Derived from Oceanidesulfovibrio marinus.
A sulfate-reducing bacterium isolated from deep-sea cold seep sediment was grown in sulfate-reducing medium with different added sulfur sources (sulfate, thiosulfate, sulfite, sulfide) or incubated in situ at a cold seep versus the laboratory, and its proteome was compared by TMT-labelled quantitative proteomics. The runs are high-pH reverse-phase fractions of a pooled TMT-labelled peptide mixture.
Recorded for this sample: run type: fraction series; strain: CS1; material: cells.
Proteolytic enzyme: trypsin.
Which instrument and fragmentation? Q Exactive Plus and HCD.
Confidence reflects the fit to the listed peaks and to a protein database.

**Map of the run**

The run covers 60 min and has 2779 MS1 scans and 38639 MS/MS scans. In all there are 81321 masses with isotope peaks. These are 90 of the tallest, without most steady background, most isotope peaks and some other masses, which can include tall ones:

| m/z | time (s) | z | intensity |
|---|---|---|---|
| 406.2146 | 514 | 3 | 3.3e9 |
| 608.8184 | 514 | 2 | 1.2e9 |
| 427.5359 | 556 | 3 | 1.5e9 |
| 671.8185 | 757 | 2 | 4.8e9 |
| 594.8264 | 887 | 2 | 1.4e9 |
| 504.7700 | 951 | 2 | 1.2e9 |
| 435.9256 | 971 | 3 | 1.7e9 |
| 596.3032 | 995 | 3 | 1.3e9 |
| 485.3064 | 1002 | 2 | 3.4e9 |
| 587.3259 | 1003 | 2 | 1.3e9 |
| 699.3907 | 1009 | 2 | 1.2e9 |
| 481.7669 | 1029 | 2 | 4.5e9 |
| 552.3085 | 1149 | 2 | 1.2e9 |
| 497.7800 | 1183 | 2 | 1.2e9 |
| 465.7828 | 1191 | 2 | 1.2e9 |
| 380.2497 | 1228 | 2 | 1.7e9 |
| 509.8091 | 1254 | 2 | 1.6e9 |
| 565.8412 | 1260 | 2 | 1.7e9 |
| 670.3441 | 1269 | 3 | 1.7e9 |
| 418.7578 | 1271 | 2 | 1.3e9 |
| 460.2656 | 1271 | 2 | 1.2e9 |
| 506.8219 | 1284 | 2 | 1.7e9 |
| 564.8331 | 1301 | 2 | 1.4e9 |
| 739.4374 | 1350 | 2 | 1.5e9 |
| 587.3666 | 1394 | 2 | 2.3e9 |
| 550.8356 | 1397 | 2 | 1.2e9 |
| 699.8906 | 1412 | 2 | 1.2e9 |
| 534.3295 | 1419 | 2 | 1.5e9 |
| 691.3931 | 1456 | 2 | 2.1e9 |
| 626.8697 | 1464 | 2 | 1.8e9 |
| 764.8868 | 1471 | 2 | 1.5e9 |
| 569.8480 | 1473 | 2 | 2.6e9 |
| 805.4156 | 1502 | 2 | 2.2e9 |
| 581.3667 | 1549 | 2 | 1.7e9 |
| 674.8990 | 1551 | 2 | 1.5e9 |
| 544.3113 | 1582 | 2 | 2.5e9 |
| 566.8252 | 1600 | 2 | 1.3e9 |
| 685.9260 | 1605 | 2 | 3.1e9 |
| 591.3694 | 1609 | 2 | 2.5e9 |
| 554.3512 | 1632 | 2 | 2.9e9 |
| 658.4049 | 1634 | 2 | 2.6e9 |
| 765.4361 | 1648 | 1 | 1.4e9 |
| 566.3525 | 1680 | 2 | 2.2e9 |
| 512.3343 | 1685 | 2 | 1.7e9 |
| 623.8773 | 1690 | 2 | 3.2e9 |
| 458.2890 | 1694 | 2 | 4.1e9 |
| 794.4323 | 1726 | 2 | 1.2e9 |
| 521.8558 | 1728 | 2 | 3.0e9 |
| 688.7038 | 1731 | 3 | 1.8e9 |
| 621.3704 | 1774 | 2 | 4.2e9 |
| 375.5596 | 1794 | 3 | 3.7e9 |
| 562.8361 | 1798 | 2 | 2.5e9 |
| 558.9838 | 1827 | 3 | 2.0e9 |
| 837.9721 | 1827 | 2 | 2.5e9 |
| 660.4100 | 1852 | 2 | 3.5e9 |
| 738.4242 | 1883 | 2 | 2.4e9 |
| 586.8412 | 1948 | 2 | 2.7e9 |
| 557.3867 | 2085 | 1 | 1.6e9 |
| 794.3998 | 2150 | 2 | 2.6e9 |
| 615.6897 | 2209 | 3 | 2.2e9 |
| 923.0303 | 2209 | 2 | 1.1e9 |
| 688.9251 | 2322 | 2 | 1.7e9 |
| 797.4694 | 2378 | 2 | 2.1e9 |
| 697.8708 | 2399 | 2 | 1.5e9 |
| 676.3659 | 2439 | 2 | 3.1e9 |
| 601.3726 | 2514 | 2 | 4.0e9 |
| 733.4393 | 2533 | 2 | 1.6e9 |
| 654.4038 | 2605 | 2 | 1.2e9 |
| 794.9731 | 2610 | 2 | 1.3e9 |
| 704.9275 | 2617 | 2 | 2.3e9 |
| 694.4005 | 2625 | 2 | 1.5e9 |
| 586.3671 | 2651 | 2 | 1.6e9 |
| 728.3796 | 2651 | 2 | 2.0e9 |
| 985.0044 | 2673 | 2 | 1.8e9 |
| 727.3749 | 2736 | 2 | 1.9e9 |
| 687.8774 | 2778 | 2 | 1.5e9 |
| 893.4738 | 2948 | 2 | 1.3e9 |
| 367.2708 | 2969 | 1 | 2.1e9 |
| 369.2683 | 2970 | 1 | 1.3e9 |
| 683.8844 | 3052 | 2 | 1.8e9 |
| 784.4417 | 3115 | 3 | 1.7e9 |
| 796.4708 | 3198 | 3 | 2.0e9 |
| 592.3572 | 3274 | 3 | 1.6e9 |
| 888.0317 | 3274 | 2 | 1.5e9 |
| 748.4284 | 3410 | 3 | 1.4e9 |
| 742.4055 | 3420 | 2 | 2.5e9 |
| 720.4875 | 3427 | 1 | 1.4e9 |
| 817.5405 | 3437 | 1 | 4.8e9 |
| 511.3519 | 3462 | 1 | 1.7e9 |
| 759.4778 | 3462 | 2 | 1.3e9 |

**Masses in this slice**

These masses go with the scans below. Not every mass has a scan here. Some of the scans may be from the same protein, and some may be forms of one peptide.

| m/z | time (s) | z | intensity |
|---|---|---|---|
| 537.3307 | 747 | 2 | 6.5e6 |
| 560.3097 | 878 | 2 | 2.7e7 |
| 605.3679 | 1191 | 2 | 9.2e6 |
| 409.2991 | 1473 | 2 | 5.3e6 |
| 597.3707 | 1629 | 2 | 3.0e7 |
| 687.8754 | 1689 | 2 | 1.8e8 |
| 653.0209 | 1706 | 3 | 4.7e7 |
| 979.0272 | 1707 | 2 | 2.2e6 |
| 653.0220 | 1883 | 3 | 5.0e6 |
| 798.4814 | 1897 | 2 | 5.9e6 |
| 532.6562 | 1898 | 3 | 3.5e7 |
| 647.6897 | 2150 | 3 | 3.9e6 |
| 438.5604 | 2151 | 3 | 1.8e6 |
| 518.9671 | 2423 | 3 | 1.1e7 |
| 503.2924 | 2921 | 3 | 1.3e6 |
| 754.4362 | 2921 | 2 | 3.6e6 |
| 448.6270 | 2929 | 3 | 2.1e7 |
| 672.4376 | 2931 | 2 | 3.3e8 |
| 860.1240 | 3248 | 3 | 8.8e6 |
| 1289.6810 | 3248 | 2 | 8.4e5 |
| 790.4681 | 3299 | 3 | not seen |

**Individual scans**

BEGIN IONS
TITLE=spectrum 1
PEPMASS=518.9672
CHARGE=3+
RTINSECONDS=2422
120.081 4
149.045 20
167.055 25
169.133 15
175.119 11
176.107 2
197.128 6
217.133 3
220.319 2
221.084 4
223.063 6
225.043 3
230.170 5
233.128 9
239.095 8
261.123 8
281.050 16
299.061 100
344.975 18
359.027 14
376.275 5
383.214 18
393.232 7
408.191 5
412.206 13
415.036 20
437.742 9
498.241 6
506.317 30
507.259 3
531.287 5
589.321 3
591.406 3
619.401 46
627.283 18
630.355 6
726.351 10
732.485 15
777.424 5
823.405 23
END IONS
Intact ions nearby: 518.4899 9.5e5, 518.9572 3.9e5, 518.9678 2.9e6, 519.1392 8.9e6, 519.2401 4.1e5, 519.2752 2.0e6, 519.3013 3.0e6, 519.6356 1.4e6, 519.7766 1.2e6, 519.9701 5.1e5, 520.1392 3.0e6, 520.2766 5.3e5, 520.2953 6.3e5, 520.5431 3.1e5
Top candidate: [TMT6plex]-YLLLPVEDHAR, probability 0.99
Source protein: Type I-E CRISPR-associated protein Cse1/CasA (casA, A0ABX6NCD6)
What each peak is: y1 (175.12) | whole tag (230.17) | y3 (383.21) | b1 (393.23) | y7^2 (412.21) | y4 (498.24) | b2 (506.32) | a3 (591.41) | b3 (619.40) | y5 (627.28) | y6 (726.35) | b4 (732.49) | y7 (823.41)

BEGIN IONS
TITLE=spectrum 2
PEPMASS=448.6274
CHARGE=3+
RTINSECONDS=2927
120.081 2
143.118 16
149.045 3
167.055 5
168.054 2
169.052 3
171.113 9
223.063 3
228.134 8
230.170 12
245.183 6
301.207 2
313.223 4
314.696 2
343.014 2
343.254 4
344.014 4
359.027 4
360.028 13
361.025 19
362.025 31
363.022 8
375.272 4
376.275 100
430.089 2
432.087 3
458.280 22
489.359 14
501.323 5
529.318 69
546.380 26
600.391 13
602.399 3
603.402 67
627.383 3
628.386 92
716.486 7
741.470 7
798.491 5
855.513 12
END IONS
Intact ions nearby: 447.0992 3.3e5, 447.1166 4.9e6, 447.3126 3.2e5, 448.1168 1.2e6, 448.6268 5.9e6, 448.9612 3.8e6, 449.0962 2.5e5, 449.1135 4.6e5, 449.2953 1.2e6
Top candidate: [TMT6plex]-LN[Deamidated]AVLGGIK[TMT6plex], probability 0.99
Source protein: Small ribosomal subunit protein uS2 (rpsB, A0A6P1ZKW0)
What each peak is: AV-28 internal (143.12) | AV internal (171.11) | LGG internal (228.13) | whole tag (230.17) | y2^2 (245.18) | b1 (343.25) | y1 (376.28) | b2 (458.28) | y2 (489.36) | b3 (529.32) | y3 (546.38) | a4 (600.39) | y4 (603.40) | b4 (628.39) | y5 (716.49) | b5 (741.47) | b6 (798.49) | b7 (855.51)

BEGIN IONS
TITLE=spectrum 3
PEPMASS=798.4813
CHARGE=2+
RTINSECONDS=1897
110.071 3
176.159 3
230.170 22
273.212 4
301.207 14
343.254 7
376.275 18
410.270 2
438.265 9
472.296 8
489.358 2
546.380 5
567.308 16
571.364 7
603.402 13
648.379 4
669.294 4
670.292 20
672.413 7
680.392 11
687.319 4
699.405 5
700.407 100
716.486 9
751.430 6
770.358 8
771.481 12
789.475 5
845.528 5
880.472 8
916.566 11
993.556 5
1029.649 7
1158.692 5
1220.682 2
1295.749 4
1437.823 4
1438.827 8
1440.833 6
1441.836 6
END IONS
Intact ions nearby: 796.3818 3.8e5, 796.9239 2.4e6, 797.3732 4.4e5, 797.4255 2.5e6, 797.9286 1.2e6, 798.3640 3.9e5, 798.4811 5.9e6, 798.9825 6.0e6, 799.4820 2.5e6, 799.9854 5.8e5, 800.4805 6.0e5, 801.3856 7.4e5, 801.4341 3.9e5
Top candidate: [TMT6plex]-AHEIAELGGIK[TMT6plex], probability 0.99
Source protein: Flotillin family protein (E8L03_11735, A0ABX6NIV4)
What each peak is: Imm-H (110.07) | whole tag (230.17) | a1 (273.21) | b1 (301.21) | y1 (376.28) | a2 (410.27) | b2 (438.27) | y2 (489.36) | y3 (546.38) | b3 (567.31) | y4 (603.40) | y10^2 (648.38) | b4 (680.39) | y5 (716.49) | b5 (751.43) | precursor-18^2 (789.48) | y6 (845.53) | b6 (880.47) | y7 (916.57) | b7 (993.56) | y8 (1029.65) | y9 (1158.69) | b10 (1220.68) | y10 (1295.75)

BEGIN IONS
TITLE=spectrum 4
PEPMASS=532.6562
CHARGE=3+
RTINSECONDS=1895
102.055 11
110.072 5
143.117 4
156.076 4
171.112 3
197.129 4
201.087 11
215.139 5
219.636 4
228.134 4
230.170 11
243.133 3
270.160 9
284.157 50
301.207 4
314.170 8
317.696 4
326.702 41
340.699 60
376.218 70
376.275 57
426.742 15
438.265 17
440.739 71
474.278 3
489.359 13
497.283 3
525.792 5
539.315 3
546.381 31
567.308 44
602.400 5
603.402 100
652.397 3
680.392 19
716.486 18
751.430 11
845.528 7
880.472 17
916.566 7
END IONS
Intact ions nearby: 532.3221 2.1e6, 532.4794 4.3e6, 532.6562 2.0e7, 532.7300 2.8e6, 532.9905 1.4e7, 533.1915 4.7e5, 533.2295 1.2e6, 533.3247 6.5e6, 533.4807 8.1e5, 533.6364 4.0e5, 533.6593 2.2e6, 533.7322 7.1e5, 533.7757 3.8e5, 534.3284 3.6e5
The same neutral mass as scan 3, at another charge and at about the same time. The peaks in common include scan 3's b6, y1, y2, y3, y4, y5, y6 and y7.
Top candidate: [TMT6plex]-AHEIAELGGIK[TMT6plex], probability 0.99
Source protein: Flotillin family protein (E8L03_11735, A0ABX6NIV4)
What each peak is: Imm-E (102.06) | Imm-H (110.07) | LG-28 internal (143.12) | LG internal (171.11) | AE internal (201.09) | EI-28 internal (215.14) | b2^2 (219.64) | LGG internal (228.13) | whole tag (230.17) | EI internal (243.13) | b3^2 (284.16) | b1 (301.21) | EIA internal (314.17) | b4^2 (340.70) | b5^2 (376.22) | y1 (376.28) | b2 (438.27) | b6^2 (440.74) | y2 (489.36) | b7^2 (497.28) | b8^2 (525.79) | a3 (539.32) | y3 (546.38) | b3 (567.31) | y4 (603.40) | a4 (652.40) | b4 (680.39) | y5 (716.49) | b5 (751.43) | y6 (845.53) | b6 (880.47) | y7 (916.57)

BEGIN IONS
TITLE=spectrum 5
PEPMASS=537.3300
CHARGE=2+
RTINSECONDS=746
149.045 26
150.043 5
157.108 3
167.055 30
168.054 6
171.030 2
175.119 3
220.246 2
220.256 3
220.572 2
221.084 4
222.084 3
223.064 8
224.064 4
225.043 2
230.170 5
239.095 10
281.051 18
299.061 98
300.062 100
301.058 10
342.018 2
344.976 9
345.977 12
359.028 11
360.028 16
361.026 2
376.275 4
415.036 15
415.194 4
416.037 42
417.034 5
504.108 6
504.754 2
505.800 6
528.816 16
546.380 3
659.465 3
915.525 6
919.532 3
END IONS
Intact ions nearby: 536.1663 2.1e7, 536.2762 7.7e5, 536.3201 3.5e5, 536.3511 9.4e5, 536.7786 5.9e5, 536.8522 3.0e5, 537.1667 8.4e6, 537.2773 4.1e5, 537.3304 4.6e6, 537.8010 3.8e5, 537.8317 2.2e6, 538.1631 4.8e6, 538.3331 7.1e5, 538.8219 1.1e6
Top candidate: REEIAVK[TMT6plex], probability 0.30
Source protein: Small ribosomal subunit protein uS2 (rpsB, A0A6P1ZKW0), if the peptide is right
What each peak is: whole tag (230.17) | y1 (376.28) | b3 (415.19) | precursor-17^2 (528.82) | y3 (546.38) | y4 (659.47)

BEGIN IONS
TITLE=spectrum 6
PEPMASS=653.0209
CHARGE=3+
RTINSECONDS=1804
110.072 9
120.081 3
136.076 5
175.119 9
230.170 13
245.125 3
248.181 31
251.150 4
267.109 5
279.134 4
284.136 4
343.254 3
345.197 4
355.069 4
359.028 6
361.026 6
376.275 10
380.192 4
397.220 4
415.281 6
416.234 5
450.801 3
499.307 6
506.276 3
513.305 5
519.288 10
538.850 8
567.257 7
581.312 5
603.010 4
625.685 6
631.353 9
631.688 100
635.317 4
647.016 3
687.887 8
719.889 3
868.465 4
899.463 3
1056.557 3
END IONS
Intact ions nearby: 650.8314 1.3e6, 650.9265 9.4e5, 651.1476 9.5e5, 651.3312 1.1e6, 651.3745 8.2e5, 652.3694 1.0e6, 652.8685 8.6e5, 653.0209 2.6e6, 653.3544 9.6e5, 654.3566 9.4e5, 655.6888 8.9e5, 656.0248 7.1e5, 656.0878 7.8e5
Top candidate: [TMT6plex]-K[TMT6plex]IEAM[Oxidation]FEDGSISR, probability 0.90
Source protein: Small ribosomal subunit protein uS2 (rpsB, A0A6P1ZKW0)
What each peak is: Imm-F (120.08) | y1 (175.12) | whole tag (230.17) | y2-17 (245.13) | b3^2 (415.28) | b4^2 (450.80) | y5 (519.29) | precursor-64^3 (631.69) | precursor-18^3 (647.02) | b8^2 (719.89)

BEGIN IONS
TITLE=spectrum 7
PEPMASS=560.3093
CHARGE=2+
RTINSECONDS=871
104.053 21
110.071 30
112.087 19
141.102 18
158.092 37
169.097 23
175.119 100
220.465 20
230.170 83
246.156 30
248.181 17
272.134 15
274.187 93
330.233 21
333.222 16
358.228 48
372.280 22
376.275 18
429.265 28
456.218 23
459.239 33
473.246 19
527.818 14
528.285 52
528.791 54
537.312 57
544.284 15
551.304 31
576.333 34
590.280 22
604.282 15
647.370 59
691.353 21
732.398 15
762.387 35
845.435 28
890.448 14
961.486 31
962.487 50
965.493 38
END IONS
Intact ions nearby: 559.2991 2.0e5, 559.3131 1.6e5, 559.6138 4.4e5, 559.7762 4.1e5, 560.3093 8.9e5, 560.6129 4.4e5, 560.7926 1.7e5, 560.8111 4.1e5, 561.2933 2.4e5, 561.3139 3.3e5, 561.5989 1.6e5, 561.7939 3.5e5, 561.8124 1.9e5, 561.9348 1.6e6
Top candidate: [TMT6plex]-QAFAPSGGR, probability 0.99
Source protein: Type I-E CRISPR-associated protein Cse1/CasA (casA, A0ABX6NCD6)
What each peak is: Imm-R-17 (112.09) | y1-17 (158.09) | y1 (175.12) | whole tag (230.17) | y3-17 (272.13) | a1 (330.23) | b1 (358.23) | b2 (429.27) | y5-17 (456.22) | y5 (473.25) | y6 (544.28) | precursor-18^2 (551.30) | b3 (576.33) | b4 (647.37) | y7 (691.35) | y8 (762.39)

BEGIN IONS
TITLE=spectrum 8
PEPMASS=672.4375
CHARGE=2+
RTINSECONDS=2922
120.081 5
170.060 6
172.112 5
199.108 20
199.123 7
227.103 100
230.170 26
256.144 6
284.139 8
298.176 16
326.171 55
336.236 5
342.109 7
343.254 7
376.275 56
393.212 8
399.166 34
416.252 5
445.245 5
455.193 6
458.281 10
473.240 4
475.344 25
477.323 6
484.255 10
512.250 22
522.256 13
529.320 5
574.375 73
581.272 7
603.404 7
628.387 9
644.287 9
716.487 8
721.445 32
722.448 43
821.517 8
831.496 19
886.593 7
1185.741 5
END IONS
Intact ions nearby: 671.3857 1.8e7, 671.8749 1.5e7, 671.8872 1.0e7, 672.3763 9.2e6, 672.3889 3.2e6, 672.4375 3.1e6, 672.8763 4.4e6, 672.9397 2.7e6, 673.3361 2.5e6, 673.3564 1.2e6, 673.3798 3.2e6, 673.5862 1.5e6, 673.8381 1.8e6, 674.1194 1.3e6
The same neutral mass as scan 2, in a different charge state and at about the same time. Recurring here: that scan's b1, b2, b3, b4, y1, y4 and y5.
Top candidate: [TMT6plex]-LN[Deamidated]AVLGGIK[TMT6plex], probability 0.99
Source protein: Small ribosomal subunit protein uS2 (rpsB, A0A6P1ZKW0)
What each peak is: whole tag (230.17) | b1 (343.25) | y1 (376.28) | b2 (458.28) | b3 (529.32) | y4 (603.40) | b4 (628.39) | y5 (716.49) | y7 (886.59)

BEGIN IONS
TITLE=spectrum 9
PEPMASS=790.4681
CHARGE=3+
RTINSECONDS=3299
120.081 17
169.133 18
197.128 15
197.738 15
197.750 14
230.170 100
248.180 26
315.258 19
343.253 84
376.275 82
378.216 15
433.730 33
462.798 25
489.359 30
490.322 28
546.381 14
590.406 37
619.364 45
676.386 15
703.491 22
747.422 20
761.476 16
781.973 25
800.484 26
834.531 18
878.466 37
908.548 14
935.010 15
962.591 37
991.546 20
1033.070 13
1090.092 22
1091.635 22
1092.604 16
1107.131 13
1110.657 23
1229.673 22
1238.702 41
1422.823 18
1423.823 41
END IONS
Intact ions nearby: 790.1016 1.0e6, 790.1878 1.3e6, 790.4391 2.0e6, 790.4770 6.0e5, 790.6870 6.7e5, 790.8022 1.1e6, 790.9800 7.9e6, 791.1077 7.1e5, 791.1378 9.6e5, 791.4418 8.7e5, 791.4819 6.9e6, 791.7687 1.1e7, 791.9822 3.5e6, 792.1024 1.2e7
Top candidate: no peptide assigned

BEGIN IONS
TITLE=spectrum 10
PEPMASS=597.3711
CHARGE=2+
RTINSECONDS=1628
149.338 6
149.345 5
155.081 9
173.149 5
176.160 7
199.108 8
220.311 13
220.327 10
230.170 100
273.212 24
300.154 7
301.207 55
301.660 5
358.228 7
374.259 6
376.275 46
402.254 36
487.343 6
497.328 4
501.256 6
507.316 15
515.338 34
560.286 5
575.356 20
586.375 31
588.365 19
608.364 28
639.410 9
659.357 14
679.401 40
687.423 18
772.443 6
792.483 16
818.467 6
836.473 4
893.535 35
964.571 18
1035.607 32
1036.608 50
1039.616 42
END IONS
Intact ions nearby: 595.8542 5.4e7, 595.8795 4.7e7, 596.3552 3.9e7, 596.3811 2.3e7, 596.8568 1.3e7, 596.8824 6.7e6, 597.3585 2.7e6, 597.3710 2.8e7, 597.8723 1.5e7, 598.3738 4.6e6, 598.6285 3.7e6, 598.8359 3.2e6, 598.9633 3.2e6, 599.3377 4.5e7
Top candidate: [TMT6plex]-ATIATMK[TMT6plex], probability 0.99
Source protein: Flotillin family protein (E8L03_11735, A0ABX6NIV4)
What each peak is: whole tag (230.17) | a1 (273.21) | b1 (301.21) | a2 (374.26) | y1 (376.28) | b2 (402.25) | a3 (487.34) | b3-18 (497.33) | y2 (507.32) | b3 (515.34) | b4 (586.38) | precursor-18^2 (588.37) | y3 (608.36) | y4 (679.40) | b5 (687.42) | y5 (792.48) | b6 (818.47) | y6 (893.54)

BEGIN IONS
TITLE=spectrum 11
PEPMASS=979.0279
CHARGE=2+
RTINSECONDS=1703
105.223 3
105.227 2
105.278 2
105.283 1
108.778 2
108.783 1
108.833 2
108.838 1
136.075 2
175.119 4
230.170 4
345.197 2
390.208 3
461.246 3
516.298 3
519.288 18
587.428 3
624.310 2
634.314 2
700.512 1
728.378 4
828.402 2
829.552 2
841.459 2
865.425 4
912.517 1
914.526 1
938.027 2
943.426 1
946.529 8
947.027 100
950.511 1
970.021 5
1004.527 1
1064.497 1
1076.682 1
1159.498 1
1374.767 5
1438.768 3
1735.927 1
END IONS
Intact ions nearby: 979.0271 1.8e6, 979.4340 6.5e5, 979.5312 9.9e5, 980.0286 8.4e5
Top candidate: [TMT6plex]-K[TMT6plex]IEAM[Oxidation]FEDGSISR, probability 0.99
Source protein: Small ribosomal subunit protein uS2 (rpsB, A0A6P1ZKW0)
What each peak is: y1 (175.12) | whole tag (230.17) | y5 (519.29) | b1 (587.43) | y6 (634.31) | b2 (700.51) | b3 (829.55) | precursor-64^2 (947.03) | precursor-18^2 (970.02) | y10-64 (1064.50) | b8-64 (1374.77) | b8 (1438.77)

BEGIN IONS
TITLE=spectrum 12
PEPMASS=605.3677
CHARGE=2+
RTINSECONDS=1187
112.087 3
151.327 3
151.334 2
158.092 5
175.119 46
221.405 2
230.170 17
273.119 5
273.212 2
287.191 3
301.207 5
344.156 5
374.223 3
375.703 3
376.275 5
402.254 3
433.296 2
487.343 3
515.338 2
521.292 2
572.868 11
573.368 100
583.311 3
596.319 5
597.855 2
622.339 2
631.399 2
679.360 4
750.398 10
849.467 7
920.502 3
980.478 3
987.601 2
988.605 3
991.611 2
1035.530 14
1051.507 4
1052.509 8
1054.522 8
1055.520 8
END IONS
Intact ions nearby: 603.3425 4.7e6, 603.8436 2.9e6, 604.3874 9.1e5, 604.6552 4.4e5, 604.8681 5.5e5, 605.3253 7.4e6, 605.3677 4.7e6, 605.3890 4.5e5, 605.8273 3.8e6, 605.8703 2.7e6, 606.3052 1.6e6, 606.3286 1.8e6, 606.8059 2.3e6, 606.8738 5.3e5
Against scan 10, the neutral mass is about 15.99 Da heavier. The peaks in common include that scan's b1, b2, b3 and y1.
Top candidate: [TMT6plex]-ATIATM[Oxidation]K[TMT6plex], probability 0.90
Source protein: Flotillin family protein (E8L03_11735, A0ABX6NIV4)
What each peak is: whole tag (230.17) | a1 (273.21) | b1 (301.21) | y1 (376.28) | b2 (402.25) | a3 (487.34) | b3 (515.34) | precursor-64^2 (573.37) | y4-64 (631.40)
Apparently also in the isolation window: [TMT6plex]-GSFTGAVADR (2+, m/z 605.33): y1 (175.12) | b2 (374.22) | b3 (521.29) | b4 (622.34) | b5 (679.36) | b6 (750.40) | b7 (849.47) | b8 (920.50) | b9 (1035.53)

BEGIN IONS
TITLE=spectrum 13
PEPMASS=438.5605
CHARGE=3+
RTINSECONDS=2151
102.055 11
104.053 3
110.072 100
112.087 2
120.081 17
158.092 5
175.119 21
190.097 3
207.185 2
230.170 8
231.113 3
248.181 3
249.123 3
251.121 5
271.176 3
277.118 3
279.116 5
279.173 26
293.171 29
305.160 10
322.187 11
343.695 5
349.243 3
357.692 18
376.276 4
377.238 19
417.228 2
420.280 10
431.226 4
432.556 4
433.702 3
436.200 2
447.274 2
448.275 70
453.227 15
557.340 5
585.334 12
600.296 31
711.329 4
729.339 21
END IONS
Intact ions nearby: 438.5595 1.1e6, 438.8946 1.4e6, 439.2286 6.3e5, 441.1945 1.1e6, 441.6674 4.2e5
Top candidate: [TMT6plex]-FAHEFMFR, probability 0.99
Source protein: Uncharacterized protein (DQK91_18545, A0A6P1ZD50)
What each peak is: Imm-E (102.06) | Imm-M (104.05) | Imm-H (110.07) | Imm-R-17 (112.09) | Imm-F (120.08) | y1-17 (158.09) | y1 (175.12) | whole tag (230.17) | EF-28 internal (249.12) | FM-28 internal (251.12) | EF internal (277.12) | FM internal (279.12) | b3^2 (293.17) | y2-17 (305.16) | y2 (322.19) | a1 (349.24) | b4^2 (357.69) | b1 (377.24) | a2 (420.28) | b5^2 (431.23) | precursor-18^3 (432.56) | y6^2 (433.70) | y3-17 (436.20) | b2 (448.28) | y3 (453.23) | a3 (557.34) | b3 (585.33) | y4 (600.30) | y5-18 (711.33) | y5 (729.34)

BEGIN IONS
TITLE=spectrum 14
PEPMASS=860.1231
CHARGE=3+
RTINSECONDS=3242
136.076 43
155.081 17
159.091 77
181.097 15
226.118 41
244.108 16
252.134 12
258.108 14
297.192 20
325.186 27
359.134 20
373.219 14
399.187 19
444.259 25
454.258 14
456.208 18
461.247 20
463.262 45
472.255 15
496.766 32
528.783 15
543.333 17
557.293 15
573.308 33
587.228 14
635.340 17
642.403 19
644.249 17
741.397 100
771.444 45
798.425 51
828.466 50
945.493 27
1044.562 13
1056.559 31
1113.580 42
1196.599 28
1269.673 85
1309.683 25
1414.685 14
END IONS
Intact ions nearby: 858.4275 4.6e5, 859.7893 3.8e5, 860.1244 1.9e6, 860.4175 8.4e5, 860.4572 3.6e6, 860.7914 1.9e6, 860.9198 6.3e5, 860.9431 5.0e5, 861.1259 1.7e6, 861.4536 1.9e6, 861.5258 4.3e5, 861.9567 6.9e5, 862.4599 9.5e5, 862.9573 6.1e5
Top candidate: [TMT6plex]-DVEPAPTAEGLPGAVFPWAAPTR, probability 0.90
Source protein: Type I-E CRISPR-associated protein Cse1/CasA (casA, A0ABX6NCD6)
What each peak is: PG internal (155.08) | Imm-W (159.09) | PGA internal (226.12) | AEG internal (258.11) | GLPG internal (325.19) | y3 (373.22) | PTAE internal (399.19) | PTAEG internal (456.21) | PGAVF internal (472.26) | b3 (573.31) | y12^2 (635.34) | b5 (741.40) | y7 (798.43) | y8 (945.49) | y9 (1044.56) | b10 (1196.60) | y12 (1269.67) | b11 (1309.68)

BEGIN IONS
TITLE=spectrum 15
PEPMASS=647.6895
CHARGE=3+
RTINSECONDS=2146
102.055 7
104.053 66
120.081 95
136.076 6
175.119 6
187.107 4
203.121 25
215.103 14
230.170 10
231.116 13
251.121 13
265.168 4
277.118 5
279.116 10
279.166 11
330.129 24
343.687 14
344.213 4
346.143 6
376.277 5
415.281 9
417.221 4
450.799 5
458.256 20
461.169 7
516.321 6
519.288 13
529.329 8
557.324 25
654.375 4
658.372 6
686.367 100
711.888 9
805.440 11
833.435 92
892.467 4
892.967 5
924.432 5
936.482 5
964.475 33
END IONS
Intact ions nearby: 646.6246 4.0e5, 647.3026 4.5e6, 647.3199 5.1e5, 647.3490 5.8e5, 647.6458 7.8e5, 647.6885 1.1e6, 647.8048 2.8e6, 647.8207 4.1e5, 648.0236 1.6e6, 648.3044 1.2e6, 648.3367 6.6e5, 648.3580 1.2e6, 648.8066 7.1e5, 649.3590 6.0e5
Relative to scan 6, this peptide measures about 15.99 Da lighter. Shared peaks include that scan's b3^2, b4^2, y1 and y5. Shifted by that mass, divided by the ion's charge: scan 6's b8^2 to 711.89.
Top candidate: [TMT6plex]-K[TMT6plex]IEAMFEDGSISR, probability 0.99
Source protein: Small ribosomal subunit protein uS2 (rpsB, A0A6P1ZKW0)
What each peak is: Imm-E (102.06) | Imm-M (104.05) | Imm-F (120.08) | y1 (175.12) | whole tag (230.17) | b3^2 (415.28) | b4^2 (450.80) | b5^2 (516.32) | y5 (519.29) | b7^2 (654.38) | b8^2 (711.89)

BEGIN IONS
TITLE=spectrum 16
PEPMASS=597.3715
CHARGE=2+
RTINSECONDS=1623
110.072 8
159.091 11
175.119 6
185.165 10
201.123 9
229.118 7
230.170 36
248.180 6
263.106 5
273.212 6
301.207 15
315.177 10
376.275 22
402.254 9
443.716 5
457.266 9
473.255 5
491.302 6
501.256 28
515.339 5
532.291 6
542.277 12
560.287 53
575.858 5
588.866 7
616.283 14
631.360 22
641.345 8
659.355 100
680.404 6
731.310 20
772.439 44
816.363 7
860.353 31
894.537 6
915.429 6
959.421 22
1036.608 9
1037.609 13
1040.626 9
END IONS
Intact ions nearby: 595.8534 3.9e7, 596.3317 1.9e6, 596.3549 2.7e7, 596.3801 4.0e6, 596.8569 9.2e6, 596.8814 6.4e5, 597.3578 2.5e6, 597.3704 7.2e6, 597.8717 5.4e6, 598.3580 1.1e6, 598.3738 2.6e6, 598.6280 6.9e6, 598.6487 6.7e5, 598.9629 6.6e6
Same precursor as scan 10 and at about the same time. The peaks in common include scan 10's b1, b2, b3 and y1.
Top candidate: [TMT6plex]-ATIATMK[TMT6plex], probability 0.90
Source protein: Flotillin family protein (E8L03_11735, A0ABX6NIV4)
What each peak is: whole tag (230.17) | a1 (273.21) | b1 (301.21) | y1 (376.28) | b2 (402.25) | b3 (515.34) | precursor-17^2 (588.87)

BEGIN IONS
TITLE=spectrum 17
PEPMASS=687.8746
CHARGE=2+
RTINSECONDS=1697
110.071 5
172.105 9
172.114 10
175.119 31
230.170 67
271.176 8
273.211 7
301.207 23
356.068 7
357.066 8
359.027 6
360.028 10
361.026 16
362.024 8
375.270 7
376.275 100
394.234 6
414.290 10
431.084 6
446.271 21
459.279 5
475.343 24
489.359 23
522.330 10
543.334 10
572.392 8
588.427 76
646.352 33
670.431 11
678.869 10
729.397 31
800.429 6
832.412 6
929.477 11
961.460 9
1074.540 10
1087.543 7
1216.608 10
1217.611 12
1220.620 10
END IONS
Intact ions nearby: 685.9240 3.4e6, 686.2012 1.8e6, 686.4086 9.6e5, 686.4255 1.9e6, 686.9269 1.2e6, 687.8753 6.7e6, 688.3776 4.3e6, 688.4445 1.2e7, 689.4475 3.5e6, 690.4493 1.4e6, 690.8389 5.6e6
Top candidate: [TMT6plex]-AIEADAESALR, probability 0.99
Source protein: Flotillin family protein (E8L03_11735, A0ABX6NIV4)
What each peak is: y1 (175.12) | whole tag (230.17) | y2-17 (271.18) | a1 (273.21) | b1 (301.21) | b2 (414.29) | y4 (446.27) | b3 (543.33) | y6 (646.35) | precursor-18^2 (678.87) | b5 (729.40) | b6 (800.43) | y8 (832.41) | b7 (929.48) | y9 (961.46) | y10 (1074.54) | b9 (1087.54)

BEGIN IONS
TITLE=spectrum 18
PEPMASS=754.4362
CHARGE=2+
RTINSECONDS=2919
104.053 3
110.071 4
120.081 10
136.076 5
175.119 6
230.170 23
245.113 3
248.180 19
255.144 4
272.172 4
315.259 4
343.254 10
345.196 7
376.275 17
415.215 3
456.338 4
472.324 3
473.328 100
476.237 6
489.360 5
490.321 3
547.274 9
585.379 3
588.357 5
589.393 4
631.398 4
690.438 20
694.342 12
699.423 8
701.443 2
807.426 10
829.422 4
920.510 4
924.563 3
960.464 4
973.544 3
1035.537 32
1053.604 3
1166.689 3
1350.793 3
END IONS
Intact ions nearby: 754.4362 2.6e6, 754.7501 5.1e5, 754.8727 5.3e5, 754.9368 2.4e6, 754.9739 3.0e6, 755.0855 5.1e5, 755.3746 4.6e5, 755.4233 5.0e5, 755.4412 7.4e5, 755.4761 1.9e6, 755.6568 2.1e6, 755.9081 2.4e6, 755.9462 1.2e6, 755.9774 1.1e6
Top candidate: [TMT6plex]-DMAFIIDPK[TMT6plex], probability 0.99
Source protein: Small ribosomal subunit protein uS2 (rpsB, A0A6P1ZKW0)
What each peak is: Imm-M (104.05) | Imm-F (120.08) | whole tag (230.17) | b1 (345.20) | y1 (376.28) | y2 (473.33) | b2 (476.24) | b3 (547.27) | y3 (588.36) | b4 (694.34) | y4 (701.44) | b5 (807.43) | b6 (920.51) | b7 (1035.54)

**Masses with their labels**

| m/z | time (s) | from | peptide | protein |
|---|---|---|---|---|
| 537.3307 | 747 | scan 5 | REEIAVK[TMT6plex] (only a guess) | rpsB, if the peptide is right |
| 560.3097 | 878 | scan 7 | [TMT6plex]-QAFAPSGGR | casA |
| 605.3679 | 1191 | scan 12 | [TMT6plex]-ATIATM[Oxidation]K[TMT6plex] | Flotillin family protein (A0ABX6NIV4) |
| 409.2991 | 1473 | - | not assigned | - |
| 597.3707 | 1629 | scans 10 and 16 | [TMT6plex]-ATIATMK[TMT6plex] | Flotillin family protein (A0ABX6NIV4) |
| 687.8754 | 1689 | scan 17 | [TMT6plex]-AIEADAESALR | Flotillin family protein (A0ABX6NIV4) |
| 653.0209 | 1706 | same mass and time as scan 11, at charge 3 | [TMT6plex]-K[TMT6plex]IEAM[Oxidation]FEDGSISR | rpsB |
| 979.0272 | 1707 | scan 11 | [TMT6plex]-K[TMT6plex]IEAM[Oxidation]FEDGSISR | rpsB |
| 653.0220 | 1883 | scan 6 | [TMT6plex]-K[TMT6plex]IEAM[Oxidation]FEDGSISR | rpsB |
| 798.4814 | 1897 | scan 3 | [TMT6plex]-AHEIAELGGIK[TMT6plex] | Flotillin family protein (A0ABX6NIV4) |
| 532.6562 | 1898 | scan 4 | [TMT6plex]-AHEIAELGGIK[TMT6plex] | Flotillin family protein (A0ABX6NIV4) |
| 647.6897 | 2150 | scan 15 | [TMT6plex]-K[TMT6plex]IEAMFEDGSISR | rpsB |
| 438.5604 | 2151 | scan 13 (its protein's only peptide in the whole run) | [TMT6plex]-FAHEFMFR | Uncharacterized protein (A0A6P1ZD50) (rests on one peptide) |
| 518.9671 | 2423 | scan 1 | [TMT6plex]-YLLLPVEDHAR | casA |
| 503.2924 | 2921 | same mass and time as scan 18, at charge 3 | [TMT6plex]-DMAFIIDPK[TMT6plex] | rpsB |
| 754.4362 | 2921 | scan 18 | [TMT6plex]-DMAFIIDPK[TMT6plex] | rpsB |
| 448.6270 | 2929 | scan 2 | [TMT6plex]-LN[Deamidated]AVLGGIK[TMT6plex] | rpsB |
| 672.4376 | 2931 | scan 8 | [TMT6plex]-LN[Deamidated]AVLGGIK[TMT6plex] | rpsB |
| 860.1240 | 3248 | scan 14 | [TMT6plex]-DVEPAPTAEGLPGAVFPWAAPTR | casA |
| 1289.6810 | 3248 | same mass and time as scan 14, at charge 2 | [TMT6plex]-DVEPAPTAEGLPGAVFPWAAPTR | casA |
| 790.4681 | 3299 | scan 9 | not assigned | - |

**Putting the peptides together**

- Scans 1, 7 and 14: 3 peptides of Type I-E CRISPR-associated protein Cse1/CasA (casA, A0ABX6NCD6). These scans cover residues 157-165, 201-223 and 249-259 of its 525 residues.
- Scans 2, 6, 8, 11, 15 and 18: 3 peptides of Small ribosomal subunit protein uS2 (rpsB, A0A6P1ZKW0). These scans cover residues 116-128, 144-152 and 159-167 of its 313 residues. Scan 5 may belong here too.
- Scans 3, 4, 10, 12, 16 and 17: 3 peptides of Flotillin family protein (E8L03_11735, A0ABX6NIV4). These scans cover residues 146-152, 265-275 and 485-495 of its 532 residues.